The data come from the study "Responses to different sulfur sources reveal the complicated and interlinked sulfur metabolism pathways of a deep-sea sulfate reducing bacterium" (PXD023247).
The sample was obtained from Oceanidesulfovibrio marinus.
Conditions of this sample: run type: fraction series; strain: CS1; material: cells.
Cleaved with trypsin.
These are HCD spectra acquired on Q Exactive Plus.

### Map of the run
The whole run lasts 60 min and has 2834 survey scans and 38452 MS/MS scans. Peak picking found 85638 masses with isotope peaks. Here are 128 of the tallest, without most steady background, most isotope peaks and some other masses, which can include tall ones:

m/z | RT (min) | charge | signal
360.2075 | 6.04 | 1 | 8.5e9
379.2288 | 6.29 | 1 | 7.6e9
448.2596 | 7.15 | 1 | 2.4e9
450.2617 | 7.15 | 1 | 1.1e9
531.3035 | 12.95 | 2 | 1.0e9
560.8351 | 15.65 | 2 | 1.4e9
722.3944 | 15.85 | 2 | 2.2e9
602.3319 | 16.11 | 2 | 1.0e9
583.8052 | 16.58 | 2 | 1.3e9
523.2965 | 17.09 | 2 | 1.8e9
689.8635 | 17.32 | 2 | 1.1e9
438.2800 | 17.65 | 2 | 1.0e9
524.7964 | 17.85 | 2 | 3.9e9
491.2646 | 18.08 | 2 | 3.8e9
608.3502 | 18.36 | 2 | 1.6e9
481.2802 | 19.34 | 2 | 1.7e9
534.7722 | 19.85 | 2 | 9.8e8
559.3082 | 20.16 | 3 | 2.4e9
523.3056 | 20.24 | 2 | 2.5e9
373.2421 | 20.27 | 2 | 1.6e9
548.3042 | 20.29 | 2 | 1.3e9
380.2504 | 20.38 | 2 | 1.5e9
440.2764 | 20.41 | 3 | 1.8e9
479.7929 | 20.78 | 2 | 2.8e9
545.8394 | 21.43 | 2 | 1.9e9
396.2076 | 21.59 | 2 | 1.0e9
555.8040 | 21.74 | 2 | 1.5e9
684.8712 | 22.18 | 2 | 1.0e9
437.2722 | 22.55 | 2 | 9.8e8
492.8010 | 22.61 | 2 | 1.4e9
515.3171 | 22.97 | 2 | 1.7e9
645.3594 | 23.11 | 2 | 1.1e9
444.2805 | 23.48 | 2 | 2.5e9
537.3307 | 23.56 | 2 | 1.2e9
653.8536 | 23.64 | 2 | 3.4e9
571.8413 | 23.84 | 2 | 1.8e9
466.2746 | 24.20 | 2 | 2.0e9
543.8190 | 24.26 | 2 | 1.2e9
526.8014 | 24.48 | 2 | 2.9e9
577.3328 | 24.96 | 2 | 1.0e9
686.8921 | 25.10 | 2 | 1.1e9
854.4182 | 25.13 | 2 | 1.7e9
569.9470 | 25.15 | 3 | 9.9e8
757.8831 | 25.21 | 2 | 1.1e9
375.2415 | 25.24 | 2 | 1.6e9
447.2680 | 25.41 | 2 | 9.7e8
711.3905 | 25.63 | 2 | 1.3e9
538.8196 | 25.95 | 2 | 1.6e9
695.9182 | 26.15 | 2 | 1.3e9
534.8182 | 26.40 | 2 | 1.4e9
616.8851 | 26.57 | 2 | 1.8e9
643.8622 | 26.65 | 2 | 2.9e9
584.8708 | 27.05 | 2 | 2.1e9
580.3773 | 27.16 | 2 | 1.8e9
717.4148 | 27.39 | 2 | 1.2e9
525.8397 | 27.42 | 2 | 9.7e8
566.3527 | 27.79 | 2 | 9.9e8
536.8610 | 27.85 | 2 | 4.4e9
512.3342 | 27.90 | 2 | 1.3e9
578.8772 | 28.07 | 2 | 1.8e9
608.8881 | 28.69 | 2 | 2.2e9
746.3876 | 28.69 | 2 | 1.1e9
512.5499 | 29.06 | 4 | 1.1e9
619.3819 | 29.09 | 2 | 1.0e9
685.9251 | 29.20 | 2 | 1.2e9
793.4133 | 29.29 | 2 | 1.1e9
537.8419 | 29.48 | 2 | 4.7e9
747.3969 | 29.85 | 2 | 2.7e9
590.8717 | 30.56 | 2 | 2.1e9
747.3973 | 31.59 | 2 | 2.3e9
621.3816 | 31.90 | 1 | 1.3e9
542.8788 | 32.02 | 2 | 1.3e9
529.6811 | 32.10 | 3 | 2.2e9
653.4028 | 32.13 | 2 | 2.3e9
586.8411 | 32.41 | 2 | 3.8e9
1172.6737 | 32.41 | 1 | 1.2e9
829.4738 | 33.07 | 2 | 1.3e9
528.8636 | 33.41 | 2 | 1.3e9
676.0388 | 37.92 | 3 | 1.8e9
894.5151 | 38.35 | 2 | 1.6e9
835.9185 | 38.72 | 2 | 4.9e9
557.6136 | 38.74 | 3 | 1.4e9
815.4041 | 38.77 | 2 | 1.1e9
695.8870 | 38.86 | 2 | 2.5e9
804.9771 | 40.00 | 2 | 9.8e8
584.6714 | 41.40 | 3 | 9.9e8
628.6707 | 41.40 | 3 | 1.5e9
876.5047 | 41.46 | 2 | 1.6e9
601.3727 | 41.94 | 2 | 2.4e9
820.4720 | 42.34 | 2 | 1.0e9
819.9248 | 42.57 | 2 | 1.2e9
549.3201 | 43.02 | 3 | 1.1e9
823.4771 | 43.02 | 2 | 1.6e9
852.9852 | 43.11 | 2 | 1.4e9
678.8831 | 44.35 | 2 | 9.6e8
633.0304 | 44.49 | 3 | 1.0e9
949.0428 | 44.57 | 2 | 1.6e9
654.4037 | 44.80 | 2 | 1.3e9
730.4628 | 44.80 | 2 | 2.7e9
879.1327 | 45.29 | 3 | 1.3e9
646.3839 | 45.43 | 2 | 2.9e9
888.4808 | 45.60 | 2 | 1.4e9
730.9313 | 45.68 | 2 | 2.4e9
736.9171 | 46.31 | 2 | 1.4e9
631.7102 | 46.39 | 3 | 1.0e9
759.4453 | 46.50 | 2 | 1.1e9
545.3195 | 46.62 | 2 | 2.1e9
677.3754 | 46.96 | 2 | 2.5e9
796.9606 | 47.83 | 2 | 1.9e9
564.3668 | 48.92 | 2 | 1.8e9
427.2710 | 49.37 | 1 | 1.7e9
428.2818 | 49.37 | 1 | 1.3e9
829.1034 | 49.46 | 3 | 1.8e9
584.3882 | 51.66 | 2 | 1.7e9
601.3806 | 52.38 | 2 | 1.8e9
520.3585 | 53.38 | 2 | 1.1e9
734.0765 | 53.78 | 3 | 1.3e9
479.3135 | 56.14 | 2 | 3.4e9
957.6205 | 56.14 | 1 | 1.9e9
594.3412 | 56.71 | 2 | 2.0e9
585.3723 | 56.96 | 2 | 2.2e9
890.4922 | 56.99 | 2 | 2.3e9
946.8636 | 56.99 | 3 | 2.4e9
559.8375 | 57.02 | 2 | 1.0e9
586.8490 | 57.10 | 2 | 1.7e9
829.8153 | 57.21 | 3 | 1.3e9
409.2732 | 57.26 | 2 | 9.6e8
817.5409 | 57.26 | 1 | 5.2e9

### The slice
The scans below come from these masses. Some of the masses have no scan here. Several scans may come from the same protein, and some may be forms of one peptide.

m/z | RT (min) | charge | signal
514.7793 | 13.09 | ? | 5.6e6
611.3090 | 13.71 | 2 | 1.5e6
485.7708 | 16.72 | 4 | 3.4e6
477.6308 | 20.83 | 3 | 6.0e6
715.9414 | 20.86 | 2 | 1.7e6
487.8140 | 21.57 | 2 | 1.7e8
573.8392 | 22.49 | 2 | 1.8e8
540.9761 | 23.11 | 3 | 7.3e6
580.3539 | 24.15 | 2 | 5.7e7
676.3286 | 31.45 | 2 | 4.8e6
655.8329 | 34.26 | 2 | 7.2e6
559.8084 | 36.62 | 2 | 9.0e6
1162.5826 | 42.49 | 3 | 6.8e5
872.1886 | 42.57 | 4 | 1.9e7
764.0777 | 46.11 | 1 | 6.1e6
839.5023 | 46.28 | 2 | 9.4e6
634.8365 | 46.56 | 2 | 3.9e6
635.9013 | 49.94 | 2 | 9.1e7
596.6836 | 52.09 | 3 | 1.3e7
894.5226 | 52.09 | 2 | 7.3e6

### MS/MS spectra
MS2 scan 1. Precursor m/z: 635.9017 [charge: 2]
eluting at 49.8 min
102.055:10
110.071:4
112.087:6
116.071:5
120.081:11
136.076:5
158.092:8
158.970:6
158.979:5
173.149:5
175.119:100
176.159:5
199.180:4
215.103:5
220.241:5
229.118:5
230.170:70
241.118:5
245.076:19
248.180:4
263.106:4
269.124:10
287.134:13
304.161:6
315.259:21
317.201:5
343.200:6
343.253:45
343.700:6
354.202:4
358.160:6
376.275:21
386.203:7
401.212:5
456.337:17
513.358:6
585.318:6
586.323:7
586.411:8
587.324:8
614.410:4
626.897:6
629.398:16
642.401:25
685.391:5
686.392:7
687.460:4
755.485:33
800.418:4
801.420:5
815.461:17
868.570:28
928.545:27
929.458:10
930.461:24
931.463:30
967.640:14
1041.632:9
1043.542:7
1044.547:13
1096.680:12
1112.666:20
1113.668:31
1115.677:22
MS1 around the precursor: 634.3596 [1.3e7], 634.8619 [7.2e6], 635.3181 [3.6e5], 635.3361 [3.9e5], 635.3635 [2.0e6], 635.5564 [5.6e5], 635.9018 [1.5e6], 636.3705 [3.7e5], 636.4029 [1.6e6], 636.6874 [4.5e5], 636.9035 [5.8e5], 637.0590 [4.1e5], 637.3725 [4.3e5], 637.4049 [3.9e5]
Potential peptides:
- [TMT6plex]-LLGEILVER, probability 99%
Source protein: Chemotaxis protein CheA (DQK91_07225, A0A6P1ZIY3)
Assignments:
* 175.119 = y1
* 230.170 = cleaved tag
* 343.253 = b1
* 755.485 = b5
* 868.570 = b6
* 928.545 = y8
* 642.401 = b4
* 315.259 = a1
* 815.461 = y7
* 456.337 = b2
* 629.398 = y5
* 967.640 = b7
* 287.134 = y2-NH3
* 1096.680 = b8
* 102.055 = imm E
* 158.092 = y1-NH3
* 386.203 = y3-NH3
* 626.897 = p-H2O++
* 112.087 = imm R-NH3
* 513.358 = b3
* 304.161 = y2
* 229.118 = VE internal
* 614.410 = a4

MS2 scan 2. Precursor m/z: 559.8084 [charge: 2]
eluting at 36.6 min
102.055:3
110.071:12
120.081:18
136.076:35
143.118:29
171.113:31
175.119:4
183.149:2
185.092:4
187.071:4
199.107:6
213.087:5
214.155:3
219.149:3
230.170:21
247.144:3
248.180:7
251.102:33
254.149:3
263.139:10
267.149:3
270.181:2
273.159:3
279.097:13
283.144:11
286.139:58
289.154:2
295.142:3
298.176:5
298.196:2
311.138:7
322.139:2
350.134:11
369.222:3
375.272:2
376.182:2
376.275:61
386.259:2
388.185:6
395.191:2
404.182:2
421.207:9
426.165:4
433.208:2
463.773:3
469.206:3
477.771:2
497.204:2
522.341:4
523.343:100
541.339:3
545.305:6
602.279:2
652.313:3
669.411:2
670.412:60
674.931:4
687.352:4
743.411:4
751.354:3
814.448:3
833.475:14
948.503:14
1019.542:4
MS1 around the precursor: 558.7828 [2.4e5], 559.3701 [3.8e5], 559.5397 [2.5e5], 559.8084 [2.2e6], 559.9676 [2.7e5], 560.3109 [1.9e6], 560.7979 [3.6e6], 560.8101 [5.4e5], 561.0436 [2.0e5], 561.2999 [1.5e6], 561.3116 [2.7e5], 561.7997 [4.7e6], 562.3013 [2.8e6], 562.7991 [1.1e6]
Potential peptides:
- VADYFFK[TMT6plex], probability 99%
Source protein: Response regulator (DQK91_04805, A0A6P1ZK73)
Assignments:
* 523.343 = y2
* 376.275 = y1
* 670.412 = y3
* 286.139 = b3
* 136.076 = imm Y
* 251.102 = DY-CO internal
* 171.113 = b2
* 143.118 = a2
* 230.170 = cleaved tag
* 120.081 = imm F
* 948.503 = y5
* 833.475 = y4
* 279.097 = DY internal
* 283.144 = YF-CO internal
* 350.134 = ADY internal
* 311.138 = YF internal
* 426.165 = DYF internal
* 1019.542 = y6
* 187.071 = AD internal
* 267.149 = FF-CO internal
* 295.142 = FF internal
* 497.204 = ADYF internal

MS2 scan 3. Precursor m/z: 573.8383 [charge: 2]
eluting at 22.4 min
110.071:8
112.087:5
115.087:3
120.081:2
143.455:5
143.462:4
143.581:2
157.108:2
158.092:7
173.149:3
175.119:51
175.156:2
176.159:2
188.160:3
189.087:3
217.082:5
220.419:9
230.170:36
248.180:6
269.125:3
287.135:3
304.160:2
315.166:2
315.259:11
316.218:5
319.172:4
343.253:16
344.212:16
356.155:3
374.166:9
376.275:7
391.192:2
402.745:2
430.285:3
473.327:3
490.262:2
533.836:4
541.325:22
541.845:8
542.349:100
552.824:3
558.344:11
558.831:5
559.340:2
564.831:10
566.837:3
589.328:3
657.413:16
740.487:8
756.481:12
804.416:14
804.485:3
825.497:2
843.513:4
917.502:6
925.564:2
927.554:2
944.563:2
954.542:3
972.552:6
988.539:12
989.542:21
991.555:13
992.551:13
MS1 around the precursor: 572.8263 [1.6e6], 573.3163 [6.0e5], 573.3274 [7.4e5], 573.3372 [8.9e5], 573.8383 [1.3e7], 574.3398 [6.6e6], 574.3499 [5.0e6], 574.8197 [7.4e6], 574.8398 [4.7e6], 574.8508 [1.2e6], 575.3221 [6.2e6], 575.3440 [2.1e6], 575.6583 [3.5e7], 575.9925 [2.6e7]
Potential peptides:
- [TMT6plex]-ISQVVSER, probability 99%
Source protein: Chemotaxis protein CheA (DQK91_07225, A0A6P1ZIY3)
Assignments:
* 175.119 = y1
* 230.170 = cleaved tag
* 343.253 = b1
* 657.413 = b4
* 804.416 = y7
* 756.481 = b5
* 558.344 = b3
* 315.259 = a1
* 564.831 = p-H2O++
* 374.166 = y3-NH3
* 158.092 = y1-NH3
* 972.552 = b7
* 112.087 = imm R-NH3
* 843.513 = b6
* 430.285 = b2
* 287.135 = y2-NH3
* 954.542 = b7-H2O
* 589.328 = y5
* 490.262 = y4
* 315.166 = SQV internal
* 304.160 = y2
* 944.563 = a7
* 157.108 = y1-H2O
* 825.497 = b6-H2O
* 391.192 = y3

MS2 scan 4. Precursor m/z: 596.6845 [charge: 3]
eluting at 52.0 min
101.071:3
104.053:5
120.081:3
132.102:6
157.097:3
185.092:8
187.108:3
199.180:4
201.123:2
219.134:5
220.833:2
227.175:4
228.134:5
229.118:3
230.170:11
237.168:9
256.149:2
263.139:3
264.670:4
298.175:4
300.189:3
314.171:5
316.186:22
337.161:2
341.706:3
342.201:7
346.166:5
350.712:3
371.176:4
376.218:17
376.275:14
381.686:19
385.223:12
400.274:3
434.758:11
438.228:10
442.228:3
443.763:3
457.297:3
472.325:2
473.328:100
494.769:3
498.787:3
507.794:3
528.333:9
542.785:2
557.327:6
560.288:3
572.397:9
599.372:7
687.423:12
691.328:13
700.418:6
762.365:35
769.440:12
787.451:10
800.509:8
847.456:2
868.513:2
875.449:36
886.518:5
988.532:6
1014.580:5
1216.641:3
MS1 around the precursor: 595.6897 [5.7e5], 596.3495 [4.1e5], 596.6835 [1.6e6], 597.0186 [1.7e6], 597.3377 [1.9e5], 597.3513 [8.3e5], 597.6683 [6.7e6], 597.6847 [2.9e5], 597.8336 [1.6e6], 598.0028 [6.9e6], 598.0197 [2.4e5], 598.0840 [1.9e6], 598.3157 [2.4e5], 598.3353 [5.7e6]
Potential peptides:
- [TMT6plex]-GDGTMALILDVPK[TMT6plex], probability 99%
Source protein: Chemotaxis protein CheA (DQK91_07225, A0A6P1ZIY3)
Assignments:
* 473.328 = y2
* 875.449 = b7
* 762.365 = b6
* 376.275 = y1
* 691.328 = b5
* 687.423 = y4
* 230.170 = cleaved tag
* 572.397 = y3
* 237.168 = y2++
* 800.509 = y5
* 342.201 = ILD internal
* 988.532 = b8
* 104.053 = imm M
* 199.180 = LI-CO internal
* 227.175 = LI internal
* 457.297 = y6++
* 560.288 = b4
* 229.118 = LD internal
* 1216.641 = b10
* 847.456 = a7
* 201.123 = LD-CO internal

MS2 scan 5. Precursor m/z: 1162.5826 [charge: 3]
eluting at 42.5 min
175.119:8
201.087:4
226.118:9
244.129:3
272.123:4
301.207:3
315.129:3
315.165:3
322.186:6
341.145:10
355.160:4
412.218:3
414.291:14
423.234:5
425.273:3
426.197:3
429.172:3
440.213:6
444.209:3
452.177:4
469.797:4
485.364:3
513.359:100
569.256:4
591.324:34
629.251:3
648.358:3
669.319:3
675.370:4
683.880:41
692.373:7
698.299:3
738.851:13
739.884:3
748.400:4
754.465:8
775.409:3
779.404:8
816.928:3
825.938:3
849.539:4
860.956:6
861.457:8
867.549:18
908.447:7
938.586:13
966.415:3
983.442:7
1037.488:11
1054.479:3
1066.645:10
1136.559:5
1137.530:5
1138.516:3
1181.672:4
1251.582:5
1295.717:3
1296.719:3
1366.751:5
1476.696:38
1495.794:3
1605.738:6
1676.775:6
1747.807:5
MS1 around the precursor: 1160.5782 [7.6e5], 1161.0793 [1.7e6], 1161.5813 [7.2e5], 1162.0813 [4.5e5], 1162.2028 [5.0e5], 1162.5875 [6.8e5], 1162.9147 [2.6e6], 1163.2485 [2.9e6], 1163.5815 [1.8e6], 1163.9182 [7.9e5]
Potential peptides:
- [TMT6plex]-ALVPGSIAQDNAEATAAAEPQDVEESTPATFR, probability 99%
Source protein: Chemotaxis protein CheA (DQK91_07225, A0A6P1ZIY3)
Assignments:
* 513.359 = b3
* 1476.696 = y13
* 591.324 = y5
* 867.549 = b7
* 414.291 = b2
* 938.586 = b8
* 738.851 = y13++
* 1037.488 = y9
* 1066.645 = b9
* 341.145 = PQD internal
* 226.118 = PQ internal
* 754.465 = b6
* 779.404 = y7
* 175.119 = y1
* 692.373 = y6
* 908.447 = y8
* 440.213 = PQDV internal
* 1605.738 = y14
* 322.186 = y2
* 1676.775 = y15
* 1136.559 = y10
* 1251.582 = y11
* 1747.807 = y16
* 423.234 = y3
* 1366.751 = b12
* 1181.672 = b10
* 201.087 = AE internal
* 569.256 = PQDVE internal
* 849.539 = b7-H2O
* 355.160 = EPQ internal
* 272.123 = AEA internal
* 315.165 = ATAA internal
* 315.129 = AQD internal
* 1495.794 = b13
* 244.129 = ATA internal
* 698.299 = PQDVEE internal
* 1296.719 = b11 iso1
* 1295.717 = b11
* 301.207 = b1
* 426.197 = AEPQ internal
* 485.364 = a3
* 429.172 = AQDN internal

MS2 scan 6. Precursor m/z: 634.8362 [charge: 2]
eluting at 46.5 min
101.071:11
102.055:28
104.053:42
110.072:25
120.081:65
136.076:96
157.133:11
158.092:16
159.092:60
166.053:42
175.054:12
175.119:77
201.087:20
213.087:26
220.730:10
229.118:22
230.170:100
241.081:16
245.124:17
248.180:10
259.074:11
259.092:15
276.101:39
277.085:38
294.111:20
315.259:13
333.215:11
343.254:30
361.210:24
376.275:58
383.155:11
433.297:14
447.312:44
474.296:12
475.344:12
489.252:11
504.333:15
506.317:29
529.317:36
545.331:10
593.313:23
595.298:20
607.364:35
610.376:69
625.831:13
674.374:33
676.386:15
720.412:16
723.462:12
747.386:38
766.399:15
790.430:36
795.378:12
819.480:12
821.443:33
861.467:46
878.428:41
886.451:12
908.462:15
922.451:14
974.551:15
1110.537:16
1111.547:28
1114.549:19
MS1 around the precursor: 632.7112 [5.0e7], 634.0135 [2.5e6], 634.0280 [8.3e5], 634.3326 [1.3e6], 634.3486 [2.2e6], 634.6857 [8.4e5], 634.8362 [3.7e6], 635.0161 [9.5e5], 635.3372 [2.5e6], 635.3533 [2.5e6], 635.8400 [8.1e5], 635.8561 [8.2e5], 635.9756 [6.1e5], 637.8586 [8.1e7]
Potential peptides:
- [TMT6plex]-MIAEFWSR, probability 99%
Source protein: Dephospho-CoA kinase (coaE, A0ABX6NB21)
Assignments:
* 230.170 = cleaved tag
* 175.119 = y1
* 120.081 = imm F
* 159.092 = imm W
* 104.053 = imm M
* 821.443 = b5
* 674.374 = b4
* 102.055 = imm E
* 361.210 = b1
* 595.298 = y4
* 245.124 = y2-NH3
* 158.092 = y1-NH3
* 908.462 = y7
* 625.831 = p-H2O++
* 795.378 = y6
* 474.296 = b2
* 333.215 = a1
* 545.331 = b3

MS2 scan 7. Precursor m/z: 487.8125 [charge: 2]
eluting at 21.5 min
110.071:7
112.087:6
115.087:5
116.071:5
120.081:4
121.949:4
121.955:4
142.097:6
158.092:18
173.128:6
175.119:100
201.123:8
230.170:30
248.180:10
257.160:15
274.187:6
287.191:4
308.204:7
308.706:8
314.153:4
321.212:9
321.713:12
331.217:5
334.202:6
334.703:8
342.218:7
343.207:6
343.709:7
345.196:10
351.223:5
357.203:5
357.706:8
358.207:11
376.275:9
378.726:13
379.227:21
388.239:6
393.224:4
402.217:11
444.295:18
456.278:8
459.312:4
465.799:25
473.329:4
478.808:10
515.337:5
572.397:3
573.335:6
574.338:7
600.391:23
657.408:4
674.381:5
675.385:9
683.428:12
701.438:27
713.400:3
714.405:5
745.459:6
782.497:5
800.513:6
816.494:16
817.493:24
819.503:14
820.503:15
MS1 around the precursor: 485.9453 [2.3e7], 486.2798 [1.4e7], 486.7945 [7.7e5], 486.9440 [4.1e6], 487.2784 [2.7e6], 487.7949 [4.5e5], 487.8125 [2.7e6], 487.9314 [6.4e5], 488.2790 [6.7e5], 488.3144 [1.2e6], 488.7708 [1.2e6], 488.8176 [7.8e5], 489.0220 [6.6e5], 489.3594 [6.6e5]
Potential peptides:
- [TMT6plex]-GTVITVR, probability 75%
Source protein: Chemotaxis protein CheA (DQK91_07225, A0A6P1ZIY3), if the peptide is right
Assignments:
* 175.119 = y1
* 230.170 = cleaved tag
* 701.438 = b5
* 600.391 = b4
* 158.092 = y1-NH3
* 257.160 = y2-NH3
* 683.428 = b5-H2O
* 358.207 = y3-NH3
* 478.808 = p-H2O++
* 388.239 = b2
* 274.187 = y2
* 800.513 = b6
* 112.087 = imm R-NH3
* 782.497 = b6-H2O
* 459.312 = a3
* 287.191 = b1
* 572.397 = a4

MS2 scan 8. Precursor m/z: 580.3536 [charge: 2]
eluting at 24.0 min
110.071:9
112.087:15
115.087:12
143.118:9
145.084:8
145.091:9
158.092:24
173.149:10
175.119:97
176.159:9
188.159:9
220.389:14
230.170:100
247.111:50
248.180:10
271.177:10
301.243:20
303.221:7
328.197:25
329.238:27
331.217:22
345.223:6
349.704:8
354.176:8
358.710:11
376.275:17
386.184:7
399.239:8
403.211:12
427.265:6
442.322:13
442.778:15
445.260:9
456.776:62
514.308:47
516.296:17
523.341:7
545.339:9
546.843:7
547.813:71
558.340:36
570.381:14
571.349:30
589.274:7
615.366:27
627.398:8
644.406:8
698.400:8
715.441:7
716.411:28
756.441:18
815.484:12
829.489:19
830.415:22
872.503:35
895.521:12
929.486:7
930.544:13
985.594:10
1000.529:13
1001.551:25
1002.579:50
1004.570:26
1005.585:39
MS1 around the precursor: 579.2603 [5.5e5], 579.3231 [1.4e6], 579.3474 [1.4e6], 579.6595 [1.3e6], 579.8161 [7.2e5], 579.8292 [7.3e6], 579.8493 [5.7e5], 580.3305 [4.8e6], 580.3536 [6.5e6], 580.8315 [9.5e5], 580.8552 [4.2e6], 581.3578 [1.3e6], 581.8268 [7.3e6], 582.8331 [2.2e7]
Potential peptides:
- [TMT6plex]-TNAVTVGLR, probability 99%
Source protein: Chemotaxis protein CheA (DQK91_07225, A0A6P1ZIY3)
Assignments:
* 230.170 = cleaved tag
* 175.119 = y1
* 872.503 = b7
* 571.349 = p-H2O++
* 716.411 = b5
* 615.366 = b4
* 328.197 = y3-NH3
* 158.092 = y1-NH3
* 331.217 = b1
* 829.489 = y8
* 516.296 = b3
* 112.087 = imm R-NH3
* 815.484 = b6
* 985.594 = b8
* 271.177 = y2-NH3
* 545.339 = y5
* 445.260 = b2
* 698.400 = b5-H2O
* 644.406 = y6
* 303.221 = a1
* 715.441 = y7
* 427.265 = y4-NH3
* 345.223 = y3

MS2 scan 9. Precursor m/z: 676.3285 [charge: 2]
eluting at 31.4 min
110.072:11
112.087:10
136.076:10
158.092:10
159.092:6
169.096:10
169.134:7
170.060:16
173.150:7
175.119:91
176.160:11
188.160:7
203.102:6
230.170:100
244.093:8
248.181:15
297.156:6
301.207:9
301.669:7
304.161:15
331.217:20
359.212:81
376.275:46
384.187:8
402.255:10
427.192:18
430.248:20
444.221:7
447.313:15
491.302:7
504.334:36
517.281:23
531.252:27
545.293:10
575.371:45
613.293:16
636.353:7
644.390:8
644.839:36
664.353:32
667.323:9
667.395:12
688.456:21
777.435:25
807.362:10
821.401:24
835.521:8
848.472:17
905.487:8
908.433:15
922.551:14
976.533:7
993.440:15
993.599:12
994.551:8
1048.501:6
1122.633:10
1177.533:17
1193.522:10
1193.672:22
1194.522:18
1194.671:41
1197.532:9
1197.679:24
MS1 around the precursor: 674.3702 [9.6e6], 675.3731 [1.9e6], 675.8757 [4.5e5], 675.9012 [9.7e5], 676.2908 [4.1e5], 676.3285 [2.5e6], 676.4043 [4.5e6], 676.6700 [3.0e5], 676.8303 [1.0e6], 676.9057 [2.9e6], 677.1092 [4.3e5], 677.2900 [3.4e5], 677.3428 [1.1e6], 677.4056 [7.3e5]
Potential peptides:
- [TMT6plex]-EWFESPGDR, probability 98%
Source protein: Chemotaxis protein CheA (DQK91_07225, A0A6P1ZIY3)
Assignments:
* 230.170 = cleaved tag
* 175.119 = y1
* 359.212 = b1
* 531.252 = y5
* 821.401 = b4
* 331.217 = a1
* 427.192 = y4-NH3
* 1177.533 = b8
* 993.440 = y8
* 908.433 = b5
* 545.293 = b2
* 112.087 = imm R-NH3
* 158.092 = y1-NH3
* 807.362 = y7
* 667.323 = p-H2O++
* 444.221 = y4
* 159.092 = imm W

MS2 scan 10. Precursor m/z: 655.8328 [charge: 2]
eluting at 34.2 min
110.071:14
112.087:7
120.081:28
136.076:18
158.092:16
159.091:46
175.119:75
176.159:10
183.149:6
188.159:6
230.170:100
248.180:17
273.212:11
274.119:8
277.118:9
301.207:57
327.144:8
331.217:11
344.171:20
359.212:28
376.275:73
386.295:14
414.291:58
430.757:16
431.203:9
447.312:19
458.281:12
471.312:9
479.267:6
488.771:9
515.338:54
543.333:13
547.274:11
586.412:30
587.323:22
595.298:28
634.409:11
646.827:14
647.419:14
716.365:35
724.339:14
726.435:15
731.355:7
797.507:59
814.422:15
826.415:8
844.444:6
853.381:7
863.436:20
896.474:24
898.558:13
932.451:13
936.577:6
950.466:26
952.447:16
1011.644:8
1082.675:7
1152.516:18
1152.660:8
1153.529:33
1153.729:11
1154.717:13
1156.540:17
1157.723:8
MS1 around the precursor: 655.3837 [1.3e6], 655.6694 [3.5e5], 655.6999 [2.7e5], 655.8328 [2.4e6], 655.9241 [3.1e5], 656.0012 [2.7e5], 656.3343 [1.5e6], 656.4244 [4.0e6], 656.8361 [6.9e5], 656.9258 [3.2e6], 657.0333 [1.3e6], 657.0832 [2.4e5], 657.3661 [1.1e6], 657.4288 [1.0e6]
Potential peptides:
- [TMT6plex]-EVEEFSWR, probability 99%
Source protein: Response regulator (DQK91_04805, A0A6P1ZK73)
Assignments:
* 230.170 = cleaved tag
* 175.119 = y1
* 159.091 = imm W
* 716.365 = b4
* 595.298 = y4
* 120.081 = imm F
* 359.212 = b1
* 950.466 = b6
* 587.323 = b3
* 863.436 = b5
* 344.171 = y2-NH3
* 952.447 = y7
* 158.092 = y1-NH3
* 724.339 = y5
* 646.827 = p-H2O++
* 932.451 = b6-H2O
* 458.281 = b2
* 331.217 = a1
* 431.203 = y3-NH3
* 112.087 = imm R-NH3
* 853.381 = y6

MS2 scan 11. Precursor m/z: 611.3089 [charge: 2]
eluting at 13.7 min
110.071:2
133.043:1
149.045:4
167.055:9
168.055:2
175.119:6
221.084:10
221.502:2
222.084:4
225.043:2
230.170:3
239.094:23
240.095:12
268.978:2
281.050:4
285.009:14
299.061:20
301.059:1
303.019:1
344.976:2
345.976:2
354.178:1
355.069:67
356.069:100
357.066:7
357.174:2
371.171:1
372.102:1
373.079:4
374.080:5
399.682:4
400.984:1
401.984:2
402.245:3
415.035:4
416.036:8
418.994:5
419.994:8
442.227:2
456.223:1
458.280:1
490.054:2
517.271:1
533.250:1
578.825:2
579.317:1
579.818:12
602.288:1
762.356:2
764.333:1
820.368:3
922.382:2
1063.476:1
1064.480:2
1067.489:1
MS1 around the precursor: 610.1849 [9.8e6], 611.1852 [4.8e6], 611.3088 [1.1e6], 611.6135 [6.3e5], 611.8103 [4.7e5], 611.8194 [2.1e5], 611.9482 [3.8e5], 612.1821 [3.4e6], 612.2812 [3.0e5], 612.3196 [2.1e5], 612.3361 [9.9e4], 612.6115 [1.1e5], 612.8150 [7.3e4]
Potential peptides:
- [TMT6plex]-MTQDDINR, probability 90%
Source protein: Chemotaxis protein CheA (DQK91_07225, A0A6P1ZIY3)
Assignments:
* 175.119 = y1
* 230.170 = cleaved tag
* 402.245 = y3
* 820.368 = b5
* 517.271 = y4

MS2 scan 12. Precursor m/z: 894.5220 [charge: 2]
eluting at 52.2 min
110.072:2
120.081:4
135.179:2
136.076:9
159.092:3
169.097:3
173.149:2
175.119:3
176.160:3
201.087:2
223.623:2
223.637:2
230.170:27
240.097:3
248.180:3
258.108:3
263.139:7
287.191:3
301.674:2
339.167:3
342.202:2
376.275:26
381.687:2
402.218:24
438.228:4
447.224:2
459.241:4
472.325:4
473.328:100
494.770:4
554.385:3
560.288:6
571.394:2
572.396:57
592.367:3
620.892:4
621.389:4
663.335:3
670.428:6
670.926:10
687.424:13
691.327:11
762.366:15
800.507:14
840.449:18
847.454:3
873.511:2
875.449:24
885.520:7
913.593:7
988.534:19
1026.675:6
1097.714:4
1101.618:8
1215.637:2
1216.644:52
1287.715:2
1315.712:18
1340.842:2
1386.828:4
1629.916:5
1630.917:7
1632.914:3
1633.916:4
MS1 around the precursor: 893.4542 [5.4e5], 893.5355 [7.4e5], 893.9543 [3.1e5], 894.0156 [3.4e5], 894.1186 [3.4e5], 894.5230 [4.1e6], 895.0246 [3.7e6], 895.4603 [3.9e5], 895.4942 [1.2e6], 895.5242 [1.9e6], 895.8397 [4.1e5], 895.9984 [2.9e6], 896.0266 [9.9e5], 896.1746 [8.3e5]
The same neutral mass as scan 4, in a different charge state and at about the same time. Shared peaks include that scan's b7, b8, b10, y1, y2, y3, y4 and y5.
Potential peptides:
- [TMT6plex]-GDGTMALILDVPK[TMT6plex], probability 99%
Source protein: Chemotaxis protein CheA (DQK91_07225, A0A6P1ZIY3)
Assignments:
* 473.328 = y2
* 572.396 = y3
* 1216.644 = b10
* 230.170 = cleaved tag
* 376.275 = y1
* 402.218 = b2
* 875.449 = b7
* 988.534 = b8
* 1315.712 = b11
* 762.366 = b6
* 800.507 = y5
* 687.424 = y4
* 691.327 = b5
* 1101.618 = b9
* 913.593 = y6
* 885.520 = p-H2O++
* 1026.675 = y7
* 560.288 = b4
* 1386.828 = y11
* 459.241 = b3
* 1097.714 = y8
* 287.191 = b1
* 847.454 = a7
* 554.385 = y3-H2O
* 663.335 = a5
* 342.202 = ILD internal
* 1287.715 = a11

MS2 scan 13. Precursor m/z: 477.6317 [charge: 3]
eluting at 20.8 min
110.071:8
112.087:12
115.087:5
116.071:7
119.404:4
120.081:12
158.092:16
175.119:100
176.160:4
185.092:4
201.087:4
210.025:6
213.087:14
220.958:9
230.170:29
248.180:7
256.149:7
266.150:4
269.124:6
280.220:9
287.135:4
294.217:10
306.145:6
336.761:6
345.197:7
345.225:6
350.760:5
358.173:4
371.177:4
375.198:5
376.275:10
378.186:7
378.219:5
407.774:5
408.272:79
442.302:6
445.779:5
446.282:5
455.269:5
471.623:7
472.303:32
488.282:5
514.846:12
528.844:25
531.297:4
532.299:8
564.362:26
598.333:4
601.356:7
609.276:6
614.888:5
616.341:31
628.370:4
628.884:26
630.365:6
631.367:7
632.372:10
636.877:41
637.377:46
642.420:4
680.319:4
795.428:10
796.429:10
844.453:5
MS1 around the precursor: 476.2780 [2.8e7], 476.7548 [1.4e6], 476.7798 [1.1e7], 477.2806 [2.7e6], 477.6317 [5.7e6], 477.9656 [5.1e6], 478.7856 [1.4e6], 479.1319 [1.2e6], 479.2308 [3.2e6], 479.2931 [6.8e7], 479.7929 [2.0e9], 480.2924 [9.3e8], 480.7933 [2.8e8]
Potential peptides:
- [TMT6plex]-K[TMT6plex]LDQIAER, probability 99%
Source protein: FAD-binding protein (E8L03_11485, A0ABX6NIF5)
Assignments:
* 175.119 = y1
* 408.272 = b3++
* 472.303 = b4++
* 616.341 = y5
* 230.170 = cleaved tag
* 564.362 = b6++
* 628.884 = b7++
* 528.844 = b5++
* 158.092 = y1-NH3
* 112.087 = imm R-NH3
* 294.217 = b1++
* 471.623 = p-H2O+++
* 844.453 = y7
* 488.282 = y4
* 375.198 = y3
* 350.760 = b2++
* 287.135 = y2-NH3
* 598.333 = y5-H2O
* 201.087 = AE internal
* 358.173 = y3-NH3

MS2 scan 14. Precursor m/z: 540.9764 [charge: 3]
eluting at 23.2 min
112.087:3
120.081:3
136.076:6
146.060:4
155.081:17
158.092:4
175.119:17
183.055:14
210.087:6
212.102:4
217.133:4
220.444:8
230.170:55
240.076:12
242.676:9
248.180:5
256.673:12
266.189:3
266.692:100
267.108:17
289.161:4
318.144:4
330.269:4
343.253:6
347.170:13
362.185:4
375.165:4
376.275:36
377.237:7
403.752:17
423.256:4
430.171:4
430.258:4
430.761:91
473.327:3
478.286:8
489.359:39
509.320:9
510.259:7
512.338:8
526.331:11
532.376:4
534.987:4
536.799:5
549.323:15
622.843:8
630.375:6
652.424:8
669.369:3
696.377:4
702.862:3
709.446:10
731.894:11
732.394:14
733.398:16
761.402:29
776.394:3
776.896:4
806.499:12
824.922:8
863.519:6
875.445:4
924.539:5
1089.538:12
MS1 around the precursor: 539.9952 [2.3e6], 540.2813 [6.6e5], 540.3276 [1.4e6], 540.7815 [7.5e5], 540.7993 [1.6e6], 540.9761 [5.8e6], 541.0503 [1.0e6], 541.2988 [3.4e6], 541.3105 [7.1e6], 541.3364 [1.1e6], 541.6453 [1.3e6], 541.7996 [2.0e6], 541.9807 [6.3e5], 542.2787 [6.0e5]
Potential peptides:
- [TMT6plex]-FTAPDGGVDK[TMT6plex]R, probability 99%
Source protein: Dephospho-CoA kinase (coaE, A0ABX6NB21)
Assignments:
* 266.692 = y2++
* 430.761 = y6++
* 230.170 = cleaved tag
* 761.402 = b5
* 175.119 = y1
* 549.323 = b3
* 1089.538 = b9
* 478.286 = b2
* 622.843 = y10++
* 377.237 = b1
* 630.375 = y3-NH3
* 536.799 = y8++
* 875.445 = b7
* 532.376 = y2
* 158.092 = y1-NH3
* 120.081 = imm F
* 112.087 = imm R-NH3

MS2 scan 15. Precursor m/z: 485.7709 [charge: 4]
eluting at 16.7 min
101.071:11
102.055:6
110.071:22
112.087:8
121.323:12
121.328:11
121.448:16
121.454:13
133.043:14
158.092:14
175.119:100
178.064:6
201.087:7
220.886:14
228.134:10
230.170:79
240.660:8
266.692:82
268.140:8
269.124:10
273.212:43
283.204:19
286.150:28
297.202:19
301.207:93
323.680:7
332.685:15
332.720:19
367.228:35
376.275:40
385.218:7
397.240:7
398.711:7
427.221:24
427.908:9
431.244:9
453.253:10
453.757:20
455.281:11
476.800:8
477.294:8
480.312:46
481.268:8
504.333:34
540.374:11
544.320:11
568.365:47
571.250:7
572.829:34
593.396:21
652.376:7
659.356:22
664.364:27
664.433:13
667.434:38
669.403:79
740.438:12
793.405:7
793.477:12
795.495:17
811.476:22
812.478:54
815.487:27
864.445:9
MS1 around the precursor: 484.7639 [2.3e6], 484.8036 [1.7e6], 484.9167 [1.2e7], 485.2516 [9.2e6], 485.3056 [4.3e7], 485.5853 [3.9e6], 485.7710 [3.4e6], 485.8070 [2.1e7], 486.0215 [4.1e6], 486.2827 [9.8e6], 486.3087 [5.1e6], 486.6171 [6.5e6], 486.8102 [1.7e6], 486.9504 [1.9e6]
Potential peptides:
- [TMT6plex]-NSIDHGIETPDK[TMT6plex]R, probability 99%
Source protein: Chemotaxis protein CheA (DQK91_07225, A0A6P1ZIY3)
Assignments:
* 175.119 = y1
* 266.692 = y2++
* 230.170 = cleaved tag
* 572.829 = y8++
* 427.221 = b6++
* 110.071 = imm H
* 659.356 = b4
* 158.092 = y1-NH3
* 431.244 = b2
* 427.908 = y9+++
* 112.087 = imm R-NH3
* 481.268 = p-H2O++++
* 398.711 = b5++
* 102.055 = imm E

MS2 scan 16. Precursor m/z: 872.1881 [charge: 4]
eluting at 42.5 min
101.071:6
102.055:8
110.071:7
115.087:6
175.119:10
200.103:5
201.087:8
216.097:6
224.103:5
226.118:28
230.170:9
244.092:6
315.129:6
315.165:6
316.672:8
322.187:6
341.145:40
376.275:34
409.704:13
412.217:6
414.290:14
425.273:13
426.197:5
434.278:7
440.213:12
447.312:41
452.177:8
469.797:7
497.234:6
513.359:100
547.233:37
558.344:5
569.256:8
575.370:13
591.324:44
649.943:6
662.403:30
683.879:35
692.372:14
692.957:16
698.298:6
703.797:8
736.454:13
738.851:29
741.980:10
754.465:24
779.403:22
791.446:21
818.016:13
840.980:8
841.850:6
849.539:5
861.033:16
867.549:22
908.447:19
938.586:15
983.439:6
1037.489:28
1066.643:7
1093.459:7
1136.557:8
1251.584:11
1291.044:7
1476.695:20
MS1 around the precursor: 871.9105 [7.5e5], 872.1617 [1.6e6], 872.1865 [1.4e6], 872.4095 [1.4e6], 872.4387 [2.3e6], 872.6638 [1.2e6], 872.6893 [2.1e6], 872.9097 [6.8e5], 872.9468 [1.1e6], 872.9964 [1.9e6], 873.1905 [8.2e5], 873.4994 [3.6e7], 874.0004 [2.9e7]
Same neutral mass as scan 5, in a different charge state and at about the same time. Shared peaks include scan 5's y6, y7, y8, y9, y10, y11, y13 and y13++.
Potential peptides:
- [TMT6plex]-ALVPGSIAQDNAEATAAAEPQDVEESTPATFR, probability 99%
Source protein: Chemotaxis protein CheA (DQK91_07225, A0A6P1ZIY3)
Assignments:
* 513.359 = b3
* 591.324 = y5
* 341.145 = PQD internal
* 738.851 = y13++
* 226.118 = PQ internal
* 1037.489 = y9
* 754.465 = b6
* 779.403 = y7
* 867.549 = b7
* 1476.695 = y13
* 908.447 = y8
* 938.586 = b8
* 692.372 = y6
* 414.290 = b2
* 736.454 = b6-H2O
* 440.213 = PQDV internal
* 1251.584 = y11
* 175.119 = y1
* 230.170 = cleaved tag
* 569.256 = PQDVE internal
* 102.055 = imm E
* 1136.557 = y10
* 201.087 = AE internal
* 1066.643 = b9
* 315.129 = AQD internal
* 244.092 = QD internal
* 315.165 = ATAA internal
* 101.071 = imm Q
* 698.298 = PQDVEE internal
* 322.187 = y2
* 216.097 = QD-CO internal
* 426.197 = AEPQ internal
* 200.103 = AQ internal
* 849.539 = b7-H2O

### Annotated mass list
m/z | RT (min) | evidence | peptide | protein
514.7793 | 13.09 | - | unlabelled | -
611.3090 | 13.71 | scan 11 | [TMT6plex]-MTQDDINR | Chemotaxis protein CheA (A0A6P1ZIY3)
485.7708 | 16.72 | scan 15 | [TMT6plex]-NSIDHGIETPDK[TMT6plex]R | Chemotaxis protein CheA (A0A6P1ZIY3)
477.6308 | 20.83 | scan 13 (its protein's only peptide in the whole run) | [TMT6plex]-K[TMT6plex]LDQIAER | FAD-binding protein (A0ABX6NIF5) (rests on one peptide)
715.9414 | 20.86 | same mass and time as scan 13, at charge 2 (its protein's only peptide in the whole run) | [TMT6plex]-K[TMT6plex]LDQIAER | FAD-binding protein (A0ABX6NIF5) (rests on one peptide)
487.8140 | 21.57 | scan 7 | [TMT6plex]-GTVITVR (uncertain) | Chemotaxis protein CheA (A0A6P1ZIY3), if the peptide is right
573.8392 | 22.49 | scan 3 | [TMT6plex]-ISQVVSER | Chemotaxis protein CheA (A0A6P1ZIY3)
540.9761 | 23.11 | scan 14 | [TMT6plex]-FTAPDGGVDK[TMT6plex]R | coaE
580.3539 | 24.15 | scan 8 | [TMT6plex]-TNAVTVGLR | Chemotaxis protein CheA (A0A6P1ZIY3)
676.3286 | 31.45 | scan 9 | [TMT6plex]-EWFESPGDR | Chemotaxis protein CheA (A0A6P1ZIY3)
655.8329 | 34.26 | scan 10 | [TMT6plex]-EVEEFSWR | Response regulator (A0A6P1ZK73)
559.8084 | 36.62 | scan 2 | VADYFFK[TMT6plex] | Response regulator (A0A6P1ZK73)
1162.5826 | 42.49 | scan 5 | [TMT6plex]-ALVPGSIAQDNAEATAAAEPQDVEESTPATFR | Chemotaxis protein CheA (A0A6P1ZIY3)
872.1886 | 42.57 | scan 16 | [TMT6plex]-ALVPGSIAQDNAEATAAAEPQDVEESTPATFR | Chemotaxis protein CheA (A0A6P1ZIY3)
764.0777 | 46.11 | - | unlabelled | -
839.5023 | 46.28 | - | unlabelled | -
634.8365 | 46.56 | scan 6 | [TMT6plex]-MIAEFWSR | coaE
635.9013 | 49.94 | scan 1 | [TMT6plex]-LLGEILVER | Chemotaxis protein CheA (A0A6P1ZIY3)
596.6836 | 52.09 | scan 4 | [TMT6plex]-GDGTMALILDVPK[TMT6plex] | Chemotaxis protein CheA (A0A6P1ZIY3)
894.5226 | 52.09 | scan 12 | [TMT6plex]-GDGTMALILDVPK[TMT6plex] | Chemotaxis protein CheA (A0A6P1ZIY3)

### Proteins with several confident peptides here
- Scans 1, 3, 4, 5, 8, 9, 11, 12, 15 and 16: 8 peptides of Chemotaxis protein CheA (DQK91_07225, A0A6P1ZIY3). These scans cover residues 1-8, 115-155, 253-261, 347-354, 436-448, 640-648 and 699-711 of its 720 residues. Scan 7 may belong here too.
- Scans 2 and 10: 2 peptides of Response regulator (DQK91_04805, A0A6P1ZK73). These scans cover residues 100-106 and 234-241 of its 263 residues.
- Scans 6 and 14: 2 peptides of Dephospho-CoA kinase (coaE, A0ABX6NB21). These scans cover residues 400-410 and 437-444 of its 559 residues.